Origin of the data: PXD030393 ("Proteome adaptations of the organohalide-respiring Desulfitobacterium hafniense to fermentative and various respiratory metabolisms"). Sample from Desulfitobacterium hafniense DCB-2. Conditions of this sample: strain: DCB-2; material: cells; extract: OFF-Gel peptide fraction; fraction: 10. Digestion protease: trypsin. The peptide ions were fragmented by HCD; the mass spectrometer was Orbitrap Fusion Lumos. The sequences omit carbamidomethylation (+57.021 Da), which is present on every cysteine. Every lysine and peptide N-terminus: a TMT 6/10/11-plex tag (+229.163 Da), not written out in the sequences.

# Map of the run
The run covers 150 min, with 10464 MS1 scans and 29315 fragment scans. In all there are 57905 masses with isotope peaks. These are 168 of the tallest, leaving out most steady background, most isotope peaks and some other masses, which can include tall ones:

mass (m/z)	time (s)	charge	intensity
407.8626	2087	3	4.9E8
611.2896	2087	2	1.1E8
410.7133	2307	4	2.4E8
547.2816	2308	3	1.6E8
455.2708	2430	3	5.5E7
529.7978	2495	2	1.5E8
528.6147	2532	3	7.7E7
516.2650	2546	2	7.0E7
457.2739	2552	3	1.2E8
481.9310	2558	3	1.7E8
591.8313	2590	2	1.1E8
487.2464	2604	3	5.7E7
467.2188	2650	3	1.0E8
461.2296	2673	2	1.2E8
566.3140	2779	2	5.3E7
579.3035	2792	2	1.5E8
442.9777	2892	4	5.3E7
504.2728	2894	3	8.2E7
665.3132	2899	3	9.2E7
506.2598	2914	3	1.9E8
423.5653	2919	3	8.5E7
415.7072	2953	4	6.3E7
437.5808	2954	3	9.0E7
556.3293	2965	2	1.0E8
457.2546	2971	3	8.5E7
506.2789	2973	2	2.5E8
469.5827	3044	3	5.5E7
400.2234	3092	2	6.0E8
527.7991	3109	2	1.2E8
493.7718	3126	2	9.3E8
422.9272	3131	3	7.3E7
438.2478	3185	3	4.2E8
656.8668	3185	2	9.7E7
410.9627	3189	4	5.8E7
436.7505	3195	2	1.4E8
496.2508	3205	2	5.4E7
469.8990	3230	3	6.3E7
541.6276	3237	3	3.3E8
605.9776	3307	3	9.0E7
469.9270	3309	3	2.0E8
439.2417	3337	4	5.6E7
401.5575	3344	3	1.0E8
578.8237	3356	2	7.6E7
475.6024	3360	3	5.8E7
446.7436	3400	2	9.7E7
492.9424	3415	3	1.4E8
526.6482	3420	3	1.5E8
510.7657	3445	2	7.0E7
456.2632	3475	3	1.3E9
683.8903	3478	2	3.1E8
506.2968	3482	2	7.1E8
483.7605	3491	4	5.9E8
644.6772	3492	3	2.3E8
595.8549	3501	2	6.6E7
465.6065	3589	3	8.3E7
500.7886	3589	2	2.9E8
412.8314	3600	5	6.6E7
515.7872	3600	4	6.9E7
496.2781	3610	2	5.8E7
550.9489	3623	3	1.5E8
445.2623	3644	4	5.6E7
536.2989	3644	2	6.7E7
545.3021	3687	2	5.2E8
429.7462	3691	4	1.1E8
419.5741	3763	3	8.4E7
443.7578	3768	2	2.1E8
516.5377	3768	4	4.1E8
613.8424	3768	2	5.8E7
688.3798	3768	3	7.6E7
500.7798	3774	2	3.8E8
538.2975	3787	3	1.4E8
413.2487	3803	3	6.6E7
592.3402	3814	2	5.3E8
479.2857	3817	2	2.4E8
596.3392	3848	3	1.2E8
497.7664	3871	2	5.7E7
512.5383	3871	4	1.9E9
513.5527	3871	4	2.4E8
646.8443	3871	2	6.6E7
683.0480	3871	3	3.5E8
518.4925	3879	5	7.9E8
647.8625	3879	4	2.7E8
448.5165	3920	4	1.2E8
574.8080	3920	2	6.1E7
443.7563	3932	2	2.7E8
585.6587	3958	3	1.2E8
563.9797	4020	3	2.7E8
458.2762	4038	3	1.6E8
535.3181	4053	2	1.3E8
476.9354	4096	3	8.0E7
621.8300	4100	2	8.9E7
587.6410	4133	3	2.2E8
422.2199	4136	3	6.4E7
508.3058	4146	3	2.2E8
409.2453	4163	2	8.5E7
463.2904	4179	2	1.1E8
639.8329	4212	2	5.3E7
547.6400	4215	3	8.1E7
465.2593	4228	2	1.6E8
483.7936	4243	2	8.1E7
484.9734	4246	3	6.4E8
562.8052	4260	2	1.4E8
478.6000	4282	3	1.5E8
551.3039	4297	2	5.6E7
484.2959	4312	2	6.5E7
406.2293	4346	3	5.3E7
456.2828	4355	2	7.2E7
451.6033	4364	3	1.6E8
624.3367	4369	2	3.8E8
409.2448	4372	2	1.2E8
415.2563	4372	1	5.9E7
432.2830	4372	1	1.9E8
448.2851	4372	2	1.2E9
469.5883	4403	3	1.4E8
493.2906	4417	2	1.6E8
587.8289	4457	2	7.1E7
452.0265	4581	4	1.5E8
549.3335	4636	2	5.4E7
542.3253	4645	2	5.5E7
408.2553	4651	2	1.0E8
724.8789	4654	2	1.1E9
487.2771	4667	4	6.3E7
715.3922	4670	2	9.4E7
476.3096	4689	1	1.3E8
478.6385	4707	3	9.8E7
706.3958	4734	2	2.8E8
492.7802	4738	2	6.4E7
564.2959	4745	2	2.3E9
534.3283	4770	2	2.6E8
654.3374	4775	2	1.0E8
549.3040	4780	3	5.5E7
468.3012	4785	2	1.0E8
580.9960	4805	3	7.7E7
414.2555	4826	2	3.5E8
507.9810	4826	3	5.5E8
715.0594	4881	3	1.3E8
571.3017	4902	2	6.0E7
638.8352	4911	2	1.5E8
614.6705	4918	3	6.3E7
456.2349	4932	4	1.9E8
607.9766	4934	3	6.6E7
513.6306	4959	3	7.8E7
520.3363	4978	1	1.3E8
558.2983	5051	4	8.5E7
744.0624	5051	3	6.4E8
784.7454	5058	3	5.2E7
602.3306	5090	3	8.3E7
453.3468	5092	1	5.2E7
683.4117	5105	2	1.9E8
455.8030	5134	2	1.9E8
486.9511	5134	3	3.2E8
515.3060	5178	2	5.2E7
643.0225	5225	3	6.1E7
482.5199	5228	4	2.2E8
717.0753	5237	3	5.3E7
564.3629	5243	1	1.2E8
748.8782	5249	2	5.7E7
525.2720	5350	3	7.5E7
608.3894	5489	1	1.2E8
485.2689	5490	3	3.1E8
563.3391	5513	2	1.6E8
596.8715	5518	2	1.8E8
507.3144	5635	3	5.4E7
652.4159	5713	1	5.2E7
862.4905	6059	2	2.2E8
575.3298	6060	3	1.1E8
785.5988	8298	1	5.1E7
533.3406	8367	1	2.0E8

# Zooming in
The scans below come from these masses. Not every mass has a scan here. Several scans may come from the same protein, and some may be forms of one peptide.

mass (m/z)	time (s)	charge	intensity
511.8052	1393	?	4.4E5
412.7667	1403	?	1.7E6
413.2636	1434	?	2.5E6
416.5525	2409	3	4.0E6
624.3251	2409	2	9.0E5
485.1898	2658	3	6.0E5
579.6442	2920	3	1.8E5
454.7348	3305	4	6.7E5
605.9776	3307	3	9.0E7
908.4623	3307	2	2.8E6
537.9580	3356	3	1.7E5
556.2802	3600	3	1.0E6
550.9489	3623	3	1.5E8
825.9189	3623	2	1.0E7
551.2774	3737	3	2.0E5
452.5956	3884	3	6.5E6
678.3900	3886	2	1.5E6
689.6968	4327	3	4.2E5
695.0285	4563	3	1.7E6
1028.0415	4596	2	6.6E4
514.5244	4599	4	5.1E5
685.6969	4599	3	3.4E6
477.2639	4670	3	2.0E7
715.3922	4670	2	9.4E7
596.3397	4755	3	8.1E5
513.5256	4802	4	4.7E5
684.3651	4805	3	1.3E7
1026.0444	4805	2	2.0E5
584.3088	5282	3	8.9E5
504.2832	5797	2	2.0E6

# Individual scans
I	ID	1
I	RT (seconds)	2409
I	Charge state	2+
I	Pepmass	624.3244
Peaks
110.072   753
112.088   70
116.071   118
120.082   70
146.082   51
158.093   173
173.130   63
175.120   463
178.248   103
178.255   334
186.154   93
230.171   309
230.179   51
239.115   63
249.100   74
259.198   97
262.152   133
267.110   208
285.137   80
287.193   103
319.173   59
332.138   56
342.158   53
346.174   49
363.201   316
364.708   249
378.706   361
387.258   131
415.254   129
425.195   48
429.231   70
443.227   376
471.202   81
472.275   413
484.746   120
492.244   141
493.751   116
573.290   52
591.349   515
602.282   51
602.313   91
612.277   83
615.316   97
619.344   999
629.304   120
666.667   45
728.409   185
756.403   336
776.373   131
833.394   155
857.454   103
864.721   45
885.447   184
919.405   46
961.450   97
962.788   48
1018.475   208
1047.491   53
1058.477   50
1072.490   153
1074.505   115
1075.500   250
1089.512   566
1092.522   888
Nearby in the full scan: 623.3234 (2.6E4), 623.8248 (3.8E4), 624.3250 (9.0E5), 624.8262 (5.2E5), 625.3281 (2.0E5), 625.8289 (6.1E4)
Peak labels: 110.07 is imm H | 112.09 is imm R-NH3 | 120.08 is imm F | 158.09 is y1-NH3 | 175.12 is y1 | 230.17 is cleaved tag | 239.12 is internal HE-CO | 249.10 is internal HE-H2O | 259.20 is a1 | 262.15 is y2 | 267.11 is internal HE | 285.14 is internal FH | 287.19 is b1 | 342.16 is internal GFH | 346.17 is y3-NH3 | 363.20 is y3 | 378.71 is b5++ | 387.26 is a2 | 415.25 is b2 | 443.23 is b6++ | 471.20 is internal GFHE | 472.28 is b3 | 484.75 is b7-H2O++ | 492.24 is y4 | 493.75 is b7++ | 591.35 is a4 | 602.31 is b4-NH3 | 612.28 is y5-NH3 | 615.32 is p-H2O++ | 619.34 is b4 | 629.30 is y5 | 728.41 is a5 | 756.40 is b5 | 776.37 is y6 | 833.39 is y7 | 857.45 is a6 | 885.45 is b6 | 961.45 is y8
Candidates: {"GQGFHETSR": "99%"}

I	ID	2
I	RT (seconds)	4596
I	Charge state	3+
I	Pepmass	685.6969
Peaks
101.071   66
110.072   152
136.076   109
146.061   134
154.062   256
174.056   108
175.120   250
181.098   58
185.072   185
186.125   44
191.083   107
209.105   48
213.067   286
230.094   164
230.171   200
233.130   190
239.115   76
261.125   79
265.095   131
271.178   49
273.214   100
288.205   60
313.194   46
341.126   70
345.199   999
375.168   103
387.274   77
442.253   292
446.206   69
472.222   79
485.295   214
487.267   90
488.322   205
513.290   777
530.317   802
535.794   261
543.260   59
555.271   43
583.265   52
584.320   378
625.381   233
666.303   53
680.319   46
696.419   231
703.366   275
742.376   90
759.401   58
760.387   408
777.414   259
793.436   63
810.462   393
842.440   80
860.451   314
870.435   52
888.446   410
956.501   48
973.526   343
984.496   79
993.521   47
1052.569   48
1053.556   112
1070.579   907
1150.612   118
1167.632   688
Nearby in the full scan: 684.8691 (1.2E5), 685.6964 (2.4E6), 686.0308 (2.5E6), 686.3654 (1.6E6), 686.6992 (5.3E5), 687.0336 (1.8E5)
Peak labels: 101.07 is imm Q | 110.07 is imm H | 136.08 is imm Y | 175.12 is y1 | 209.11 is internal AH | 230.17 is cleaved tag | 233.13 is internal PY-CO | 239.12 is internal HT | 261.13 is internal PY | 271.18 is y2-NH3 | 288.21 is y2 | 313.19 is y5++ | 345.20 is b1 | 375.17 is internal PYN | 387.27 is y3 | 442.25 is b2 | 446.21 is internal PYNA | 472.22 is internal PPYN | 485.30 is a3 | 487.27 is y8++ | 488.32 is y4 | 513.29 is b3 | 535.79 is y9++ | 543.26 is internal PPYNA | 583.27 is internal PYNAH | 584.32 is y10++ | 625.38 is y5 | 680.32 is internal PPYNAH | 696.42 is y6 | 703.37 is b4 | 742.38 is b5-H2O | 760.39 is b5 | 793.44 is y7-NH3 | 810.46 is y7 | 860.45 is a6 | 870.44 is b6-H2O | 888.45 is b6 | 956.50 is y8-NH3 | 973.53 is y8 | 1052.57 is y9-H2O | 1053.56 is y9-NH3 | 1070.58 is y9 | 1150.61 is y10-NH3 | 1167.63 is y10
Candidates: {"DPAW(kyn)GQPPYNAHTVLR": "90%"}

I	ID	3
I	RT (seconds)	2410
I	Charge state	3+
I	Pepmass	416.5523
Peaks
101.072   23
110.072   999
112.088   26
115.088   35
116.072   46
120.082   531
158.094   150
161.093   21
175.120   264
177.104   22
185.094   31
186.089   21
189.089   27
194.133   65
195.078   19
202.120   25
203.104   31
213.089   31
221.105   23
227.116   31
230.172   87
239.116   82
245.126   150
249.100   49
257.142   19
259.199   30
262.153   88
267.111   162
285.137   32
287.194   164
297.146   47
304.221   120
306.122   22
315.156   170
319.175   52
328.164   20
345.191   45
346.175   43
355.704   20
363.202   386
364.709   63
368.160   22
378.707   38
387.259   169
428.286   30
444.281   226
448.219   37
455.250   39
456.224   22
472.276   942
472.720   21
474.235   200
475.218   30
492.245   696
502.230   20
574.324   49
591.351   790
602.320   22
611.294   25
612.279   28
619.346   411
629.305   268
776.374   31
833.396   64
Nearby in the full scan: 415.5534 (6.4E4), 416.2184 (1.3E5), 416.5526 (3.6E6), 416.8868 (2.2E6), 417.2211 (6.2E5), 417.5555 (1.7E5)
The same neutral mass as scan 1, in a different charge state and at about the same time. The peaks in common include that scan's b5++, y1, y2, y3, y4, y5, y6 and y7.
Peak labels: 101.07 is imm Q | 110.07 is imm H | 112.09 is imm R-NH3 | 120.08 is imm F | 158.09 is y1-NH3 | 161.09 is internal TS-CO | 175.12 is y1 | 186.09 is internal QG | 189.09 is internal TS | 230.17 is cleaved tag | 239.12 is internal HE-CO | 245.13 is y2-NH3 | 249.10 is internal HE-H2O | 257.14 is internal FH-CO | 259.20 is a1 | 262.15 is y2 | 267.11 is internal HE | 285.14 is internal FH | 287.19 is b1 | 315.16 is y5++ | 345.19 is y3-H2O | 346.18 is y3-NH3 | 363.20 is y3 | 368.16 is internal HET | 378.71 is b5++ | 387.26 is a2 | 444.28 is a3 | 455.25 is b3-NH3 | 472.28 is b3 | 472.72 is y8-NH3++ | 474.24 is y4-H2O | 475.22 is y4-NH3 | 492.25 is y4 | 591.35 is a4 | 602.32 is b4-NH3 | 611.29 is y5-H2O | 612.28 is y5-NH3 | 619.35 is b4 | 629.31 is y5 | 776.37 is y6 | 833.40 is y7
Candidates: {"GQGFHETSR": "99%"}

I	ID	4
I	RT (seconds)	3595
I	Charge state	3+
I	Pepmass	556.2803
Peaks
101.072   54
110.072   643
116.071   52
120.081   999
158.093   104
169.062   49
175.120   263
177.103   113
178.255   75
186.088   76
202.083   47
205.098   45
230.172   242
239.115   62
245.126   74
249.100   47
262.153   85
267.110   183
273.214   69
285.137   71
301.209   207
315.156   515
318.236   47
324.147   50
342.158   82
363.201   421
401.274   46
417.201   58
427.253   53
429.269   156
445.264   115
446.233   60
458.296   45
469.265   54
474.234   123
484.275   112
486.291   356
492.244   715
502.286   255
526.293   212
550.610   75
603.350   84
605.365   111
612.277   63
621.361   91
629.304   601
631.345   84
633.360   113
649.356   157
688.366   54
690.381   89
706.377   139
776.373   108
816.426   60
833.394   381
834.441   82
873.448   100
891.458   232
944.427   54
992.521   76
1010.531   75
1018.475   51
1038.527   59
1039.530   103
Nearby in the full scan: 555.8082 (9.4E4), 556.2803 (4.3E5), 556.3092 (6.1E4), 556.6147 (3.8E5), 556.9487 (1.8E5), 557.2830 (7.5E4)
Peak labels: none
Candidates: unidentified

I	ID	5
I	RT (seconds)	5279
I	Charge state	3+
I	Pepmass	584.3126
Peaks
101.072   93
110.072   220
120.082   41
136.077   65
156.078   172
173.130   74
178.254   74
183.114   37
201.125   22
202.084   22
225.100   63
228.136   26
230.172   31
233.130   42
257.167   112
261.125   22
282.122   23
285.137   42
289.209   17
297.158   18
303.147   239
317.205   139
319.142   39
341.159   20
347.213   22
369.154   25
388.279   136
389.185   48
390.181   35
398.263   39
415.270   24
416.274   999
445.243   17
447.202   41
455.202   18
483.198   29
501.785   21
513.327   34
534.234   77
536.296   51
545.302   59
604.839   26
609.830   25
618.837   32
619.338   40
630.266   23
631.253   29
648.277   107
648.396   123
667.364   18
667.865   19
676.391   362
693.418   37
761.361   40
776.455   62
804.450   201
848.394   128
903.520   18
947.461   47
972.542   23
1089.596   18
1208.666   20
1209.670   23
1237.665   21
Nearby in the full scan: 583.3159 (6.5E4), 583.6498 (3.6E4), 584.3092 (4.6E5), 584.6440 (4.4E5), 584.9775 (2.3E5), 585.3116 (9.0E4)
Peak labels: 110.07 is imm H | 120.08 is imm F | 136.08 is imm Y | 156.08 is y1 | 230.17 is cleaved tag | 319.14 is y2 | 445.24 is b6++ | 501.79 is b7++ | 536.30 is b8-H2O++ | 545.30 is b8++ | 609.83 is b9-H2O++ | 618.84 is b9++ | 619.34 is b9++ M+1 | 667.36 is b10++ | 667.87 is b10++ M+1 | 1089.60 is b8
Candidates: {"RDPYGAISFPVYH": "75%"}

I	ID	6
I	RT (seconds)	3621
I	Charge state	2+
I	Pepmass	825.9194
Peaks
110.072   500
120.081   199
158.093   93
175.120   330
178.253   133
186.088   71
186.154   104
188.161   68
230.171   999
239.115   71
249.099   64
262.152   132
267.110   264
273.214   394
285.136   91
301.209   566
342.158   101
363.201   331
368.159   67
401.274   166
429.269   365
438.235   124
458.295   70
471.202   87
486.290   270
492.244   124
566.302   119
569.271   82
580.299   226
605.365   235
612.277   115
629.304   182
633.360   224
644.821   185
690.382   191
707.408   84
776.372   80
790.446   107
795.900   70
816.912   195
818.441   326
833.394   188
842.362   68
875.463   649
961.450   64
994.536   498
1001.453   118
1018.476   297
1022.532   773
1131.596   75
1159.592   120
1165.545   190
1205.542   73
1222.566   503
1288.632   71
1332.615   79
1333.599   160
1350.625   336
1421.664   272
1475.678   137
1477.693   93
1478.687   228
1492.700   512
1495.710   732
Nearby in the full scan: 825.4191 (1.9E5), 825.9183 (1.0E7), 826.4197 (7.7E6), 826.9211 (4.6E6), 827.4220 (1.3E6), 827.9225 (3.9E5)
Compared with scan 3, the neutral mass is about 403.19 Da heavier. Shared peaks include that scan's y1, y2, y3, y4, y5, y6 and y7. Shifted by that mass, divided by the ion's charge: scan 3's b1 to 690.38 (b5 here), b3 to 875.46 (b7 here), b4 to 1022.53 (b8 here), b5++ to 580.30 (b9++ here).
Peak labels: 110.07 is imm H | 120.08 is imm F | 158.09 is y1-NH3 | 175.12 is y1 | 186.09 is internal QG | 230.17 is cleaved tag | 239.12 is internal HE-CO | 249.10 is internal HE-H2O | 262.15 is y2 | 267.11 is internal HE | 273.21 is a1 | 285.14 is internal FH | 301.21 is b1 | 342.16 is internal GFH | 363.20 is y3 | 368.16 is internal HET | 401.27 is a2 | 429.27 is b2 | 458.30 is a3 | 471.20 is internal GFHE | 486.29 is b3 | 492.24 is y4 | 580.30 is b9++ | 605.37 is a4 | 612.28 is y5-NH3 | 629.30 is y5 | 633.36 is b4 | 644.82 is b10++ | 690.38 is b5 | 776.37 is y6 | 790.45 is a6 | 816.91 is p-H2O++ | 818.44 is b6 | 833.39 is y7 | 875.46 is b7 | 961.45 is y8 | 994.54 is a8 | 1001.45 is y9-NH3 | 1018.48 is y9 | 1022.53 is b8 | 1131.60 is a9 | 1159.59 is b9 | 1165.55 is y10 | 1205.54 is y11-NH3 | 1222.57 is y11 | 1288.63 is b10 | 1332.62 is y12-H2O | 1333.60 is y12-NH3 | 1350.63 is y12
Candidates: {"AQGFGQGFHETSR": "99%"}

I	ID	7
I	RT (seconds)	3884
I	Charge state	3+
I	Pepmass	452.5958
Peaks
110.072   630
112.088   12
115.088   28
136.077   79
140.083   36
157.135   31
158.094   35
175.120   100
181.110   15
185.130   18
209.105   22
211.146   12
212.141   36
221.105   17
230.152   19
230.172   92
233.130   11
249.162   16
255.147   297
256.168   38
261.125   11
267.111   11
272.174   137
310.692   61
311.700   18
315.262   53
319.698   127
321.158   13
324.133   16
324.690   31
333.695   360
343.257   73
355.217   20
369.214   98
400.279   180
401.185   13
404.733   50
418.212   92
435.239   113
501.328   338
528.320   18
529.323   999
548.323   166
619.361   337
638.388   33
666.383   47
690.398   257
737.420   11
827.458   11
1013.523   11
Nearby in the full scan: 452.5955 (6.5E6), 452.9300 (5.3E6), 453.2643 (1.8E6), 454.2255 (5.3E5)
Peak labels: 110.07 is imm H | 112.09 is imm R-NH3 | 136.08 is imm Y | 157.14 is internal AI-CO | 158.09 is y1-NH3 | 175.12 is y1 | 181.11 is internal HA-CO | 185.13 is internal AI | 209.11 is internal HA | 230.17 is cleaved tag | 233.13 is internal YP-CO | 255.15 is y2-NH3 | 256.17 is internal AAI | 261.13 is internal YP | 267.11 is internal EH | 272.17 is y2 | 315.26 is a1 | 324.13 is internal GEH | 324.69 is b4-H2O++ | 333.70 is b4++ | 343.26 is b1 | 369.21 is b5++ | 400.28 is b2 | 404.73 is b6++ | 418.21 is y3-NH3 | 435.24 is y3 | 501.33 is a3 | 529.32 is b3 | 548.32 is y4 | 619.36 is y5 | 638.39 is a4 | 666.38 is b4 | 690.40 is y6 | 737.42 is b5 | 827.46 is y7 | 1013.52 is y9
Candidates: {"IGEHAAIYPR": "99%"}

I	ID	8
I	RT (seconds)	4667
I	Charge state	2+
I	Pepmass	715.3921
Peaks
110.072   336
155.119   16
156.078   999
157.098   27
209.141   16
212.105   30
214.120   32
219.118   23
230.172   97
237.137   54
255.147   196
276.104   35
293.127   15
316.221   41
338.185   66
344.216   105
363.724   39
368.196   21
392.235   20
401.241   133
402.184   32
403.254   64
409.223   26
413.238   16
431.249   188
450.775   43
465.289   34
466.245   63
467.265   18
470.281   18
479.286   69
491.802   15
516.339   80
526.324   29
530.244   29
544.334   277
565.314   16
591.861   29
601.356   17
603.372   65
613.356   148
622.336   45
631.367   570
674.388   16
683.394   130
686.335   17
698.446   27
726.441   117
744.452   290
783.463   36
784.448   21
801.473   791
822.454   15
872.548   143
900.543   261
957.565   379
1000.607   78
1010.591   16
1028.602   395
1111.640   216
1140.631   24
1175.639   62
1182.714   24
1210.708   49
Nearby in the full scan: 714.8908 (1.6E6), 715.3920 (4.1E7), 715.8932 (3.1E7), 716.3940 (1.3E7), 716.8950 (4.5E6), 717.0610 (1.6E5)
Peak labels: 110.07 is imm H | 156.08 is y1 | 157.10 is internal GV | 214.12 is internal GVG | 230.17 is cleaved tag | 237.14 is y2-H2O | 255.15 is y2 | 276.10 is internal GAM(ox) | 316.22 is a1 | 338.19 is y3-CH4SO | 344.22 is b1 | 401.24 is internal SLSI | 402.18 is y3 | 403.25 is a2 | 409.22 is y4-CH4SO | 413.24 is b2-H2O | 431.25 is b2 | 466.25 is y5-CH4SO | 516.34 is a3 | 526.32 is b3-H2O | 530.24 is y5 | 544.33 is b3 | 565.31 is y6-CH4SO | 603.37 is a4 | 613.36 is b4-H2O | 622.34 is y7-CH4SO | 631.37 is b4 | 683.39 is p-CH4SO++ | 686.34 is y7 | 726.44 is b5-H2O | 744.45 is b5 | 783.46 is b6-H2O | 784.45 is b6-NH3 | 801.47 is b6 | 822.45 is y9-CH4SO | 872.55 is a7 | 900.54 is b7 | 957.57 is b8 | 1000.61 is a9 | 1010.59 is b9-H2O | 1028.60 is b9 | 1111.64 is b10-CH4SO | 1175.64 is b10 | 1210.71 is b11-CH4SO
Candidates: {"NSLSIGVGAM(ox)VH": "99%"}

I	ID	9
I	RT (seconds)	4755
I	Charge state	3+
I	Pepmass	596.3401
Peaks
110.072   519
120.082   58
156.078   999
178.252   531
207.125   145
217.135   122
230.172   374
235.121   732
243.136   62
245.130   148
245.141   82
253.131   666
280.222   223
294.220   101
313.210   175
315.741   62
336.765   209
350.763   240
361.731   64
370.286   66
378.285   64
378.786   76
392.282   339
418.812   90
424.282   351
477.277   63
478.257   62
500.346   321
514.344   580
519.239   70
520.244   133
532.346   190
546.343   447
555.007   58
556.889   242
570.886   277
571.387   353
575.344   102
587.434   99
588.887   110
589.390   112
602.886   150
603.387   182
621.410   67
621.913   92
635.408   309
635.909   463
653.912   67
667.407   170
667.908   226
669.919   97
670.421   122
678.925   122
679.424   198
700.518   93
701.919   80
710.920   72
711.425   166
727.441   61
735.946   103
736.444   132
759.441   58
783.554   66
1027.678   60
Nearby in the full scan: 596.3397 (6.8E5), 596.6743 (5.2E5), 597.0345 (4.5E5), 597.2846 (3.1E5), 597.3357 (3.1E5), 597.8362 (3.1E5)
Peak labels: 110.07 is imm H | 120.08 is imm F | 156.08 is y1 | 230.17 is cleaved tag | 235.12 is y2-H2O | 253.13 is y2 | 294.22 is b1++ | 350.76 is b2++ | 424.28 is b3++ | 546.34 is b5++ | 587.43 is b1 | 602.89 is b6++ | 603.39 is b6++ M+1 | 667.41 is b7++ | 667.91 is b7++ M+1 | 700.52 is b2 | 701.92 is b8-H2O++ | 710.92 is b8++ | 783.55 is b3-CH4SO | 1027.68 is b5-CH4SO
Candidates: {"KLM(ox)PFIESNPH": "99%"}

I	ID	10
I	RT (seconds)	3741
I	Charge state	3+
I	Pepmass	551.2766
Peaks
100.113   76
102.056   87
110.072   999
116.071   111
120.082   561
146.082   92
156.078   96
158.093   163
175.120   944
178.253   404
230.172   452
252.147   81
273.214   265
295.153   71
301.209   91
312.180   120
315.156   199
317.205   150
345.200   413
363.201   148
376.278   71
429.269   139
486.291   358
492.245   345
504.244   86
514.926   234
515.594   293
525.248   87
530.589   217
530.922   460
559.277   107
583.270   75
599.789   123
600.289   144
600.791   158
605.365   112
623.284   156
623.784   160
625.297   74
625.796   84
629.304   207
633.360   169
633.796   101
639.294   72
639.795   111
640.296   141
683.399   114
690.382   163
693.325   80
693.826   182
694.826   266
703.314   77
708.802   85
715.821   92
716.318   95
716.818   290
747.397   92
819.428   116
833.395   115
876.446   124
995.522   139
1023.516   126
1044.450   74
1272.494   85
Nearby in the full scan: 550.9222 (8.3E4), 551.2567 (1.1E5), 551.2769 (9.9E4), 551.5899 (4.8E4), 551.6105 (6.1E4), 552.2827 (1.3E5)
Relative to scan 6, the neutral mass is about 0.98 Da heavier. The peaks in common include scan 6's b3, b4, b5, y1, y3, y4, y5 and y7. Moved by the same mass: scan 6's b6 to 819.43, b7 to 876.45, b8 to 1023.52.
Peak labels: 102.06 is imm E | 110.07 is imm H | 120.08 is imm F | 158.09 is y1-NH3 | 175.12 is y1 | 230.17 is cleaved tag | 273.21 is a1 | 301.21 is b1 | 315.16 is y5++ | 363.20 is y3 | 429.27 is b2 | 486.29 is b3 | 492.25 is y4 | 605.37 is a4 | 629.30 is y5 | 633.36 is b4 | 690.38 is b5 | 819.43 is b6 | 833.40 is y7 | 876.45 is b7 | 995.52 is a8 | 1023.52 is b8
Candidates: {"AQGFGQ(deam)GFHETSR": "99%"}

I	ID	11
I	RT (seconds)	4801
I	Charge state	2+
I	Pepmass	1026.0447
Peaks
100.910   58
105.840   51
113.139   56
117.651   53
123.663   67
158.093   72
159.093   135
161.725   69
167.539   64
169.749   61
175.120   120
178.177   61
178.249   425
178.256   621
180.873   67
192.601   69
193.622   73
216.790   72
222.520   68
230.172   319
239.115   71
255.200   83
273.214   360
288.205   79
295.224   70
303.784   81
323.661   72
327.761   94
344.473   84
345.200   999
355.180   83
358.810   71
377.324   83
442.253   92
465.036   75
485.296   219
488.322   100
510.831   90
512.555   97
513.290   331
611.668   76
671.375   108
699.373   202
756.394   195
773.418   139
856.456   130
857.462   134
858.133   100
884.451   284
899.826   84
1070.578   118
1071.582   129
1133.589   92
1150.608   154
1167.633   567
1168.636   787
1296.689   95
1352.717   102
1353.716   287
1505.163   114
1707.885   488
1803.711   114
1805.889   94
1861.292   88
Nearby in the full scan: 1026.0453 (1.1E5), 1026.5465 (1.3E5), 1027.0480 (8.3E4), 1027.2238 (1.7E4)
Compared with scan 2, the neutral mass is about 3.99 Da lighter. The peaks in common include scan 2's b1, b2, b3, y1, y2, y4, y9 and y10. Shifted by that mass: scan 2's b4 to 699.37, b5 to 756.39, b6 to 884.45.
Peak labels: 158.09 is y1-NH3 | 159.09 is imm W | 175.12 is y1 | 230.17 is cleaved tag | 288.21 is y2 | 345.20 is b1 | 355.18 is internal PAW | 442.25 is b2 | 485.30 is a3 | 488.32 is y4 | 513.29 is b3 | 671.38 is a4 | 699.37 is b4 | 756.39 is b5 | 856.46 is a6 | 857.46 is a6 M+1 | 884.45 is b6 | 1070.58 is y9 | 1071.58 is y9 M+1 | 1150.61 is y10-NH3 | 1167.63 is y10 | 1168.64 is y10 M+1 | 1352.72 is y12
Candidates: {"DPAWGQPPYNAHTVLR": "99%"}

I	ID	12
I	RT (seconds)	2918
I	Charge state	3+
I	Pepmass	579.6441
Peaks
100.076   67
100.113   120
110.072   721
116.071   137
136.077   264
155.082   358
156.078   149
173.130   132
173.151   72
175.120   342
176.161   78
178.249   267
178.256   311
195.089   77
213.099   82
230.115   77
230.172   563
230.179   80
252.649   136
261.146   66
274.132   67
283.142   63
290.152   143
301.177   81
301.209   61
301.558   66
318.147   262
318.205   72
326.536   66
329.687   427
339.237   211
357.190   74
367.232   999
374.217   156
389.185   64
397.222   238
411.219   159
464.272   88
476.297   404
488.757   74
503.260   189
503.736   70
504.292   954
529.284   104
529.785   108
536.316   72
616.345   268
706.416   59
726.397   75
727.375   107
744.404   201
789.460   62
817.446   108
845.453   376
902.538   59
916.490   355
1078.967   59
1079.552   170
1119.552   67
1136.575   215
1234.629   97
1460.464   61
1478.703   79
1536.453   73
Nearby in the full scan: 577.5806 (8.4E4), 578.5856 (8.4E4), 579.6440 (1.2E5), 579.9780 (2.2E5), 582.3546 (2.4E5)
Peak labels: 110.07 is imm H | 136.08 is imm Y | 155.08 is internal PG | 175.12 is y1 | 230.12 is internal TQ | 230.17 is cleaved tag | 252.65 is b2++ | 301.18 is b3++ | 318.15 is internal PGY | 329.69 is b4++ | 339.24 is a1 | 357.19 is y3-NH3 | 367.23 is b1 | 374.22 is y3 | 389.19 is internal PGYA | 411.22 is b5++ | 476.30 is a2 | 503.26 is y4 | 504.29 is b2 | 616.35 is y5 | 726.40 is y6-H2O | 727.38 is y6-NH3 | 744.40 is y6 | 845.45 is y7 | 916.49 is y8 | 1079.55 is y9 | 1119.55 is y10-NH3 | 1136.58 is y10
Candidates: {"HHPGYATQLEQAR": "99%"}

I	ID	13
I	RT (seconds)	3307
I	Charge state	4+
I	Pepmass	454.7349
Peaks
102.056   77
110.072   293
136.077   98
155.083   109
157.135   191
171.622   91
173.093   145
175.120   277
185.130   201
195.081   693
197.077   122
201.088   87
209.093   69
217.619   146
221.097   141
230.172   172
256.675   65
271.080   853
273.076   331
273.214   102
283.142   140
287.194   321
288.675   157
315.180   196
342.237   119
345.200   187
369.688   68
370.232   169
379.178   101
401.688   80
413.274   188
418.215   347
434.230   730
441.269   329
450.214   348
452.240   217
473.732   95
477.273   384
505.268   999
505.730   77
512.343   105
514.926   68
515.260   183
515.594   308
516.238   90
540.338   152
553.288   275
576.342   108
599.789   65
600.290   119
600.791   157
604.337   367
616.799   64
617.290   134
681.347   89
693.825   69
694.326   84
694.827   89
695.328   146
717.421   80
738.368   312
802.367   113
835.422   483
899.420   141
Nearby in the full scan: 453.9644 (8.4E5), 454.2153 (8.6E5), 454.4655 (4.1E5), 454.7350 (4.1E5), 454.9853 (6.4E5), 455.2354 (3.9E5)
Peak labels: 102.06 is imm E | 110.07 is imm H | 175.12 is y1 | 230.17 is cleaved tag | 283.14 is internal PGQ | 287.19 is b1 | 315.18 is y3-CH4SO | 369.69 is y7-CH4SO++ | 370.23 is b2-CH4SO | 379.18 is y3 | 401.69 is y7++ | 418.22 is y8-CH4SO++ | 434.23 is b2 | 441.27 is b3-CH4SO | 450.21 is y8++ | 452.24 is y4-CH4SO | 477.27 is a3 | 505.27 is b3 | 505.73 is y9-H2O++ | 516.24 is y4 | 540.34 is b4-CH4SO | 553.29 is y5-CH4SO | 576.34 is a4 | 604.34 is b4 | 617.29 is y5 | 681.35 is y6-CH4SO | 717.42 is b5 | 738.37 is y7-CH4SO | 802.37 is y7 | 835.42 is y8-CH4SO | 899.42 is y8
Candidates: {"GM(ox)AVLAEPGQTHGM(ox)R": "99%"}

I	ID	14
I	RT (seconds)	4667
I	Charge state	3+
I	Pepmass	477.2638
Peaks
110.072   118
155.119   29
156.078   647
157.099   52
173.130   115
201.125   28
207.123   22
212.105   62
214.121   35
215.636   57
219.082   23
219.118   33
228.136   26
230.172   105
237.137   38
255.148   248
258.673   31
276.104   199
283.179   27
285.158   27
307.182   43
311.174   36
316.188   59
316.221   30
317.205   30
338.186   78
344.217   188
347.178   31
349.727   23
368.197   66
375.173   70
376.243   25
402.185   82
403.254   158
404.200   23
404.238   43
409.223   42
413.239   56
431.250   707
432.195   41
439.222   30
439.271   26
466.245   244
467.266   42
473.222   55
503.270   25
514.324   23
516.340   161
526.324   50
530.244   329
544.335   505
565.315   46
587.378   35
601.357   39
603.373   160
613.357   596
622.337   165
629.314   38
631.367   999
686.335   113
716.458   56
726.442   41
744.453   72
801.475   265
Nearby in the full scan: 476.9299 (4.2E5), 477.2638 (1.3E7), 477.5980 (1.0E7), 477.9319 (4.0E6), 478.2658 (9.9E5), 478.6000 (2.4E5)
Same neutral mass as scan 8, at another charge and at about the same time. Shared peaks include scan 8's b4, b5, b6, y1, y2, y3, y5 and y7.
Peak labels: 110.07 is imm H | 156.08 is y1 | 157.10 is internal GV | 173.13 is internal SL-CO | 201.13 is internal SL | 214.12 is internal GVG | 219.08 is internal AM(ox) | 228.14 is internal VGA | 230.17 is cleaved tag | 237.14 is y2-H2O | 255.15 is y2 | 276.10 is internal GAM(ox) | 285.16 is internal GVGA | 316.22 is a1 | 338.19 is y3-CH4SO | 344.22 is b1 | 375.17 is internal VGAM(ox) | 402.19 is y3 | 403.25 is a2 | 409.22 is y4-CH4SO | 413.24 is b2-H2O | 431.25 is b2 | 466.25 is y5-CH4SO | 473.22 is y4 | 516.34 is a3 | 526.32 is b3-H2O | 530.24 is y5 | 544.34 is b3 | 565.32 is y6-CH4SO | 603.37 is a4 | 613.36 is b4-H2O | 622.34 is y7-CH4SO | 629.31 is y6 | 631.37 is b4 | 686.34 is y7 | 716.46 is a5 | 726.44 is b5-H2O | 744.45 is b5 | 801.48 is b6
Candidates: {"NSLSIGVGAM(ox)VH": "99%"}

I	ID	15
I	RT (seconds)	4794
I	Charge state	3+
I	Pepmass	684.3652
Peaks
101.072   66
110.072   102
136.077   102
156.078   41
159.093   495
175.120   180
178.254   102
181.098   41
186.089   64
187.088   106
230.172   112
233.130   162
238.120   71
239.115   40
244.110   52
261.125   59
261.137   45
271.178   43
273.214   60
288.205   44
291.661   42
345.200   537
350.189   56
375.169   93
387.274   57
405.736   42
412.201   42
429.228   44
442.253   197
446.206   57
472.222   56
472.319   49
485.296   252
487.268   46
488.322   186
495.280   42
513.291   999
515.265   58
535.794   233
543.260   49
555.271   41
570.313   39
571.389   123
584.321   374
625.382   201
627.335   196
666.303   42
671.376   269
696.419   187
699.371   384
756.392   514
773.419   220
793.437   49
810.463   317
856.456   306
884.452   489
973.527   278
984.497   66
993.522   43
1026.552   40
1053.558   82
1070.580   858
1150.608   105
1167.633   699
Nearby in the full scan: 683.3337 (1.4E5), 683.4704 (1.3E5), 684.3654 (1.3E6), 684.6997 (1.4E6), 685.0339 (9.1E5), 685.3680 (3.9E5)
Same neutral mass as scan 11, at another charge and at about the same time. Recurring here: scan 11's b4, b5, b6, y1, y2, y4, y9 and y10.
Peak labels: 101.07 is imm Q | 110.07 is imm H | 136.08 is imm Y | 159.09 is imm W | 175.12 is y1 | 186.09 is internal GQ | 230.17 is cleaved tag | 233.13 is internal PY-CO | 239.12 is internal HT | 244.11 is internal WG | 261.13 is internal PY | 271.18 is y2-NH3 | 288.21 is y2 | 345.20 is b1 | 375.17 is internal PYN | 387.27 is y3 | 405.74 is y7++ | 412.20 is internal PAWG | 442.25 is b2 | 446.21 is internal PYNA | 472.22 is internal PPYN | 485.30 is a3 | 487.27 is y8++ | 488.32 is y4 | 495.28 is b3-H2O | 513.29 is b3 | 535.79 is y9++ | 543.26 is internal PPYNA | 584.32 is y10++ | 625.38 is y5 | 671.38 is a4 | 696.42 is y6 | 699.37 is b4 | 756.39 is b5 | 793.44 is y7-NH3 | 810.46 is y7 | 856.46 is a6 | 884.45 is b6 | 973.53 is y8 | 1053.56 is y9-NH3 | 1070.58 is y9 | 1150.61 is y10-NH3 | 1167.63 is y10
Candidates: {"DPAWGQPPYNAHTVLR": "99%"}

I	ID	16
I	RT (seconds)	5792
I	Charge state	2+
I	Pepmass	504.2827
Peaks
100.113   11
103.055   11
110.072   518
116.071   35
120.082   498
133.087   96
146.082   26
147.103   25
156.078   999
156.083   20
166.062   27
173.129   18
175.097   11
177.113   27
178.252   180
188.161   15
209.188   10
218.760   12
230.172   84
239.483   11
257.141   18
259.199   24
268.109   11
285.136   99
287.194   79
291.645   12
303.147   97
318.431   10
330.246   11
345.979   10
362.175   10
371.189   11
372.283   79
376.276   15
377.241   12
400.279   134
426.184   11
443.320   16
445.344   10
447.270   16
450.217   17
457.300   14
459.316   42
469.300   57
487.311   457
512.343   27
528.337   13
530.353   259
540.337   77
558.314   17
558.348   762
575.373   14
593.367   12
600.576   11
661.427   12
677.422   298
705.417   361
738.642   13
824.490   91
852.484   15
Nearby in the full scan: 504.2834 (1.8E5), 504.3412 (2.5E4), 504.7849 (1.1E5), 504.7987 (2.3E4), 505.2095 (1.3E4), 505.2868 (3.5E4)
Peak labels: 110.07 is imm H | 120.08 is imm F | 156.08 is y1 | 230.17 is cleaved tag | 259.20 is a1 | 285.14 is y2-H2O | 287.19 is b1 | 303.15 is y2 | 372.28 is a2 | 400.28 is b2 | 450.22 is y3 | 459.32 is a3 | 469.30 is b3-H2O | 487.31 is b3 | 530.35 is a4 | 540.34 is b4-H2O | 558.35 is b4 | 677.42 is a5 | 705.42 is b5 | 824.49 is a6 | 852.48 is b6
Candidates: {"GLSAFFH": "98%"}

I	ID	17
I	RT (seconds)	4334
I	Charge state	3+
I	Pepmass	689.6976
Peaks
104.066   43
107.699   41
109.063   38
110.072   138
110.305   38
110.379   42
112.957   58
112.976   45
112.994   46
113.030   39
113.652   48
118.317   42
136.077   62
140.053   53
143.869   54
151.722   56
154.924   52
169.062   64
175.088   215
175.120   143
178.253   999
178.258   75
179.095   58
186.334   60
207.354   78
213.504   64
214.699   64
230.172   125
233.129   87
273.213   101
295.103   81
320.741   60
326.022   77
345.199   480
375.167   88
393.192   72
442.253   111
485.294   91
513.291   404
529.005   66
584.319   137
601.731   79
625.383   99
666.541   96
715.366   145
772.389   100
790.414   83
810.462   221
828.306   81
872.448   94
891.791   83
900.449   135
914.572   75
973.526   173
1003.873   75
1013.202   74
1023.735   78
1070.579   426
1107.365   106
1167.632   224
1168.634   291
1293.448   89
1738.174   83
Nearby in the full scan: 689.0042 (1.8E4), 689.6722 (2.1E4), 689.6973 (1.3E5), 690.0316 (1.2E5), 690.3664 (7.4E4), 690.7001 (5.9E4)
Compared with scan 11, this peptide measures about 16.00 Da heavier. Shared peaks include scan 11's b1, b2, b3, y1, y9 and y10. Shifted by that mass: scan 11's b4 to 715.37, b5 to 772.39, b6 to 900.45.
Peak labels: 110.07 is imm H | 136.08 is imm Y | 175.12 is y1 | 230.17 is cleaved tag | 345.20 is b1 | 375.17 is internal PYN | 442.25 is b2 | 485.29 is a3 | 513.29 is b3 | 584.32 is y10++ | 625.38 is y5 | 715.37 is b4 | 772.39 is b5 | 810.46 is y7 | 872.45 is a6 | 900.45 is b6 | 973.53 is y8 | 1070.58 is y9 | 1167.63 is y10 | 1168.63 is y10 M+1
Candidates: {"DPAW(ox)GQPPYNAHTVLR": "90%"}

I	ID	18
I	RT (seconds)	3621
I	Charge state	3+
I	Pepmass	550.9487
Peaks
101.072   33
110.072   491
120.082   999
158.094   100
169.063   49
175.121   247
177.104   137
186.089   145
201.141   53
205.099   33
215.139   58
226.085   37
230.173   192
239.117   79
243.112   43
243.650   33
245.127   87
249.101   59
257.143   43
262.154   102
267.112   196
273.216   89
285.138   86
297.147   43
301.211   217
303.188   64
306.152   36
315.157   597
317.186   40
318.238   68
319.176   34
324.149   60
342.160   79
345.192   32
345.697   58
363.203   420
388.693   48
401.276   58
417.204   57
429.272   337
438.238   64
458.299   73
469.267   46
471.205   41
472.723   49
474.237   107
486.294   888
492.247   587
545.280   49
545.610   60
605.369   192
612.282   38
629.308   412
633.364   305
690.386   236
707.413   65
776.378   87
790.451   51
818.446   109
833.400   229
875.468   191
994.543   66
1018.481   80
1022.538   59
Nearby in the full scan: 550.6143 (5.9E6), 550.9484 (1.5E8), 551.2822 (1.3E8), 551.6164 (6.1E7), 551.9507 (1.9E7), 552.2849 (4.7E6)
The same neutral mass as scan 6, in a different charge state and at about the same time. The peaks in common include that scan's y1, y2, y3, y4, y5, y6, y7 and y9.
Peak labels: 101.07 is imm Q | 110.07 is imm H | 120.08 is imm F | 158.09 is y1-NH3 | 175.12 is y1 | 177.10 is internal GF-CO | 186.09 is internal QG | 205.10 is internal GF | 230.17 is cleaved tag | 239.12 is internal HE-CO | 243.11 is internal GQG | 245.13 is y2-NH3 | 249.10 is internal HE-H2O | 257.14 is internal FH-CO | 262.15 is y2 | 267.11 is internal HE | 273.22 is a1 | 285.14 is internal FH | 301.21 is b1 | 306.15 is y5-H2O++ | 315.16 is y5++ | 342.16 is internal GFH | 345.19 is y3-H2O | 363.20 is y3 | 388.69 is y6++ | 401.28 is a2 | 417.20 is y7++ | 429.27 is b2 | 458.30 is a3 | 469.27 is b3-NH3 | 471.21 is internal GFHE | 472.72 is y8-NH3++ | 474.24 is y4-H2O | 486.29 is b3 | 492.25 is y4 | 545.28 is p-NH3+++ | 545.61 is p-NH3+++ M+1 | 605.37 is a4 | 612.28 is y5-NH3 | 629.31 is y5 | 633.36 is b4 | 690.39 is b5 | 776.38 is y6 | 790.45 is a6 | 818.45 is b6 | 833.40 is y7 | 875.47 is b7 | 994.54 is a8 | 1018.48 is y9 | 1022.54 is b8
Candidates: {"AQGFGQGFHETSR": "99%"}

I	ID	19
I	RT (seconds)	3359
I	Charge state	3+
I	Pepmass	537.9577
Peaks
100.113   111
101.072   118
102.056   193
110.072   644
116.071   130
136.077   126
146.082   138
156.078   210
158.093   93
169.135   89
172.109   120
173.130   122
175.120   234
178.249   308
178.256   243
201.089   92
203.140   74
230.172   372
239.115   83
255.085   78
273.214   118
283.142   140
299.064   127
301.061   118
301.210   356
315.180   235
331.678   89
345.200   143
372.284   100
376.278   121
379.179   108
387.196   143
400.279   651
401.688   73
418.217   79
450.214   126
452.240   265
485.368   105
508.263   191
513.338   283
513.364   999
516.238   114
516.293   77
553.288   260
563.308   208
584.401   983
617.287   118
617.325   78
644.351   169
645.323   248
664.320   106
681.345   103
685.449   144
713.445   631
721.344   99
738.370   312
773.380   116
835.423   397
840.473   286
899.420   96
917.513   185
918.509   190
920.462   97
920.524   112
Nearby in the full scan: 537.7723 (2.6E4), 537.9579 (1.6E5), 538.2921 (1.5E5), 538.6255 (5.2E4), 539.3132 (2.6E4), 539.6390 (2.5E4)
Compared with scan 13, the neutral mass is about 204.06 Da lighter. Recurring here: that scan's y1, y3, y4, y5, y7++, y8 and y8++. Shifted by that mass: that scan's b3 to 301.21 (b1 here), b4 to 400.28 (b2 here), b5 to 513.36 (b3 here).
Peak labels: 101.07 is imm Q | 102.06 is imm E | 110.07 is imm H | 158.09 is y1-NH3 | 175.12 is y1 | 201.09 is internal AE | 230.17 is cleaved tag | 239.12 is internal TH | 273.21 is a1 | 283.14 is internal PGQ | 301.21 is b1 | 315.18 is y3-CH4SO | 372.28 is a2 | 379.18 is y3 | 400.28 is b2 | 401.69 is y7++ | 418.22 is y8-CH4SO++ | 450.21 is y8++ | 452.24 is y4-CH4SO | 485.37 is a3 | 513.36 is b3 | 516.24 is y4 | 553.29 is y5-CH4SO | 584.40 is b4 | 617.29 is y5 | 681.35 is y6-CH4SO | 685.45 is a5 | 713.45 is b5 | 738.37 is y7-CH4SO | 835.42 is y8-CH4SO | 899.42 is y8
Candidates: {"AVLAEPGQTHGM(ox)R": "99%"}

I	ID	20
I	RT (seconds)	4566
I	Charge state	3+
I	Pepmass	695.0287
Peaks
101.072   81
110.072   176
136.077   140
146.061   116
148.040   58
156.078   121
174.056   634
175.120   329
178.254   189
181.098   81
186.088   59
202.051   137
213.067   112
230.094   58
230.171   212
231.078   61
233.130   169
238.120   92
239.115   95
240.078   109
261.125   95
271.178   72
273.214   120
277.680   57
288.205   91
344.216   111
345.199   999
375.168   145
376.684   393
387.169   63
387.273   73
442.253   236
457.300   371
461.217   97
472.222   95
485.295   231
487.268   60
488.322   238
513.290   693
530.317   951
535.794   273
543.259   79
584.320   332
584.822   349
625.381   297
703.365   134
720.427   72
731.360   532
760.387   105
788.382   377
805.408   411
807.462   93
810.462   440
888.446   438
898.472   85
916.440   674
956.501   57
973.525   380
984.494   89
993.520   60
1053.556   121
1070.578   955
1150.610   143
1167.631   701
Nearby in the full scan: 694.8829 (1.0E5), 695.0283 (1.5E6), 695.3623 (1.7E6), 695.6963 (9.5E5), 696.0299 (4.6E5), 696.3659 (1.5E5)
Compared with scan 11, this peptide measures about 31.99 Da heavier. The peaks in common include that scan's b1, b2, b3, y1, y2, y4, y9 and y10. Shifted by that mass: that scan's b4 to 731.36, b5 to 788.38, b6 to 916.44.
Peak labels: 101.07 is imm Q | 110.07 is imm H | 136.08 is imm Y | 175.12 is y1 | 186.09 is internal GQ | 230.17 is cleaved tag | 233.13 is internal PY-CO | 239.12 is internal HT | 261.13 is internal PY | 271.18 is y2-NH3 | 288.21 is y2 | 345.20 is b1 | 375.17 is internal PYN | 387.17 is internal PAW(diox) | 387.27 is y3 | 442.25 is b2 | 472.22 is internal PPYN | 485.30 is a3 | 487.27 is y8++ | 488.32 is y4 | 513.29 is b3 | 535.79 is y9++ | 543.26 is internal PPYNA | 584.32 is y10++ | 584.82 is y10++ M+1 | 625.38 is y5 | 703.37 is a4 | 731.36 is b4 | 760.39 is a5 | 788.38 is b5 | 810.46 is y7 | 888.45 is a6 | 916.44 is b6 | 956.50 is y8-NH3 | 973.53 is y8 | 1053.56 is y9-NH3 | 1070.58 is y9 | 1150.61 is y10-NH3 | 1167.63 is y10
Candidates: {"DPAW(diox)GQPPYNAHTVLR": "90%"}

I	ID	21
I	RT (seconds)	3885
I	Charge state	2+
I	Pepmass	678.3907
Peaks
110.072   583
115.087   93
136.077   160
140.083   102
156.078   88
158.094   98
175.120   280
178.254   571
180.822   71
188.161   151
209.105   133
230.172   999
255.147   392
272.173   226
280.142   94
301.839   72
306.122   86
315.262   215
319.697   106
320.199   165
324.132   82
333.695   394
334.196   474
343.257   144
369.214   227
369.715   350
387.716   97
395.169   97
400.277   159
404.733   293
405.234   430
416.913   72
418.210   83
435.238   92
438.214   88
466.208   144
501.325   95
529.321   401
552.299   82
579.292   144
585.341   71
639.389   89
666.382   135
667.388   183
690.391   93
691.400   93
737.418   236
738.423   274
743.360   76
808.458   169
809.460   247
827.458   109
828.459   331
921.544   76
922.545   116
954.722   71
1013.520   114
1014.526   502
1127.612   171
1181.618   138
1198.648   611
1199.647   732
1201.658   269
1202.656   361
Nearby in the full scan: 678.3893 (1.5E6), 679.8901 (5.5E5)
The same neutral mass as scan 7, in a different charge state and at about the same time. Recurring here: scan 7's b5++, b6++, y1, y2, y3, y6, y7 and y9.
Peak labels: 110.07 is imm H | 136.08 is imm Y | 158.09 is y1-NH3 | 175.12 is y1 | 230.17 is cleaved tag | 255.15 is y2-NH3 | 272.17 is y2 | 280.14 is internal HAA | 306.12 is internal GEH-H2O | 315.26 is a1 | 324.13 is internal GEH | 343.26 is b1 | 369.21 is b5++ | 395.17 is internal GEHA | 400.28 is b2 | 404.73 is b6++ | 418.21 is y3-NH3 | 435.24 is y3 | 501.33 is a3 | 529.32 is b3 | 666.38 is b4 | 690.39 is y6 | 737.42 is b5 | 808.46 is b6 | 827.46 is y7 | 921.54 is b7 | 1013.52 is y9
Candidates: {"IGEHAAIYPR": "99%"}

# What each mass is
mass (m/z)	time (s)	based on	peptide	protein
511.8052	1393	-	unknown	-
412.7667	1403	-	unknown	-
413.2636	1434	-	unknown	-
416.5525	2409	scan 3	GQGFHETSR	cobS
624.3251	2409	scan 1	GQGFHETSR	cobS
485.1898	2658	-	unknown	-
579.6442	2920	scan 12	HHPGYATQLEQAR	Cystathionine gamma-synthase (B8G2C1)
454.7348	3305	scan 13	GM(ox)AVLAEPGQTHGM(ox)R	Cupin 2 conserved barrel domain protein (B8FVI4)
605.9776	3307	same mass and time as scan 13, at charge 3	GM(ox)AVLAEPGQTHGM(ox)R	Cupin 2 conserved barrel domain protein (B8FVI4)
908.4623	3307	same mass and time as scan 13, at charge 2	GM(ox)AVLAEPGQTHGM(ox)R	Cupin 2 conserved barrel domain protein (B8FVI4)
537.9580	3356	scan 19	AVLAEPGQTHGM(ox)R	Cupin 2 conserved barrel domain protein (B8FVI4)
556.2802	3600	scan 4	unknown	-
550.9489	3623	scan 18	AQGFGQGFHETSR	cobS
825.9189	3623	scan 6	AQGFGQGFHETSR	cobS
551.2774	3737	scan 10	AQGFGQ(deam)GFHETSR	cobS
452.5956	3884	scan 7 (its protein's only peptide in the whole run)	IGEHAAIYPR	UDP-3-O-(3-hydroxymyristoyl)-like protein (B8FWK5) (rests on one peptide)
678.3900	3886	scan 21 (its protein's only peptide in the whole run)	IGEHAAIYPR	UDP-3-O-(3-hydroxymyristoyl)-like protein (B8FWK5) (rests on one peptide)
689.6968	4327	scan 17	DPAW(ox)GQPPYNAHTVLR	Electron-transferring-flavoprotein dehydrogenase (B8FX79)
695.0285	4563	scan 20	DPAW(diox)GQPPYNAHTVLR	Electron-transferring-flavoprotein dehydrogenase (B8FX79)
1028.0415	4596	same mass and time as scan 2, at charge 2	DPAW(kyn)GQPPYNAHTVLR	Electron-transferring-flavoprotein dehydrogenase (B8FX79)
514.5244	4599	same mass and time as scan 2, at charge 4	DPAW(kyn)GQPPYNAHTVLR	Electron-transferring-flavoprotein dehydrogenase (B8FX79)
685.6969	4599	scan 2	DPAW(kyn)GQPPYNAHTVLR	Electron-transferring-flavoprotein dehydrogenase (B8FX79)
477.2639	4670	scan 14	NSLSIGVGAM(ox)VH	Electron-transferring-flavoprotein dehydrogenase (B8FX79)
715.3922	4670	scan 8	NSLSIGVGAM(ox)VH	Electron-transferring-flavoprotein dehydrogenase (B8FX79)
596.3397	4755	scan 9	KLM(ox)PFIESNPH	Electron-transferring-flavoprotein dehydrogenase (B8FX79)
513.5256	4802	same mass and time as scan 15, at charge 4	DPAWGQPPYNAHTVLR	Electron-transferring-flavoprotein dehydrogenase (B8FX79)
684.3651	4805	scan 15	DPAWGQPPYNAHTVLR	Electron-transferring-flavoprotein dehydrogenase (B8FX79)
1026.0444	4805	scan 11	DPAWGQPPYNAHTVLR	Electron-transferring-flavoprotein dehydrogenase (B8FX79)
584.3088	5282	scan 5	RDPYGAISFPVYH (uncertain)	Cystathionine gamma-synthase (B8G2C1), if the peptide is right
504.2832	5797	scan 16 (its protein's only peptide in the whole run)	GLSAFFH	Uncharacterized protein (B8FW93) (rests on one peptide)

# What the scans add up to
- Scans 1, 3, 6, 10 and 18: 2 peptides of Adenosylcobinamide-GDP ribazoletransferase (cobS, Q24VN7). These scans cover residues 166-178 of its 254 residues.
- Scans 2, 8, 9, 11, 14, 15, 17 and 20: 3 peptides of Electron-transferring-flavoprotein dehydrogenase (Dhaf_2774, B8FX79). These scans cover residues 90-105, 231-242 and 364-374 of its 430 residues.
- Scans 13 and 19: 2 peptides of Cupin 2 conserved barrel domain protein (Dhaf_4381, B8FVI4). These scans cover residues 78-92 of its 117 residues.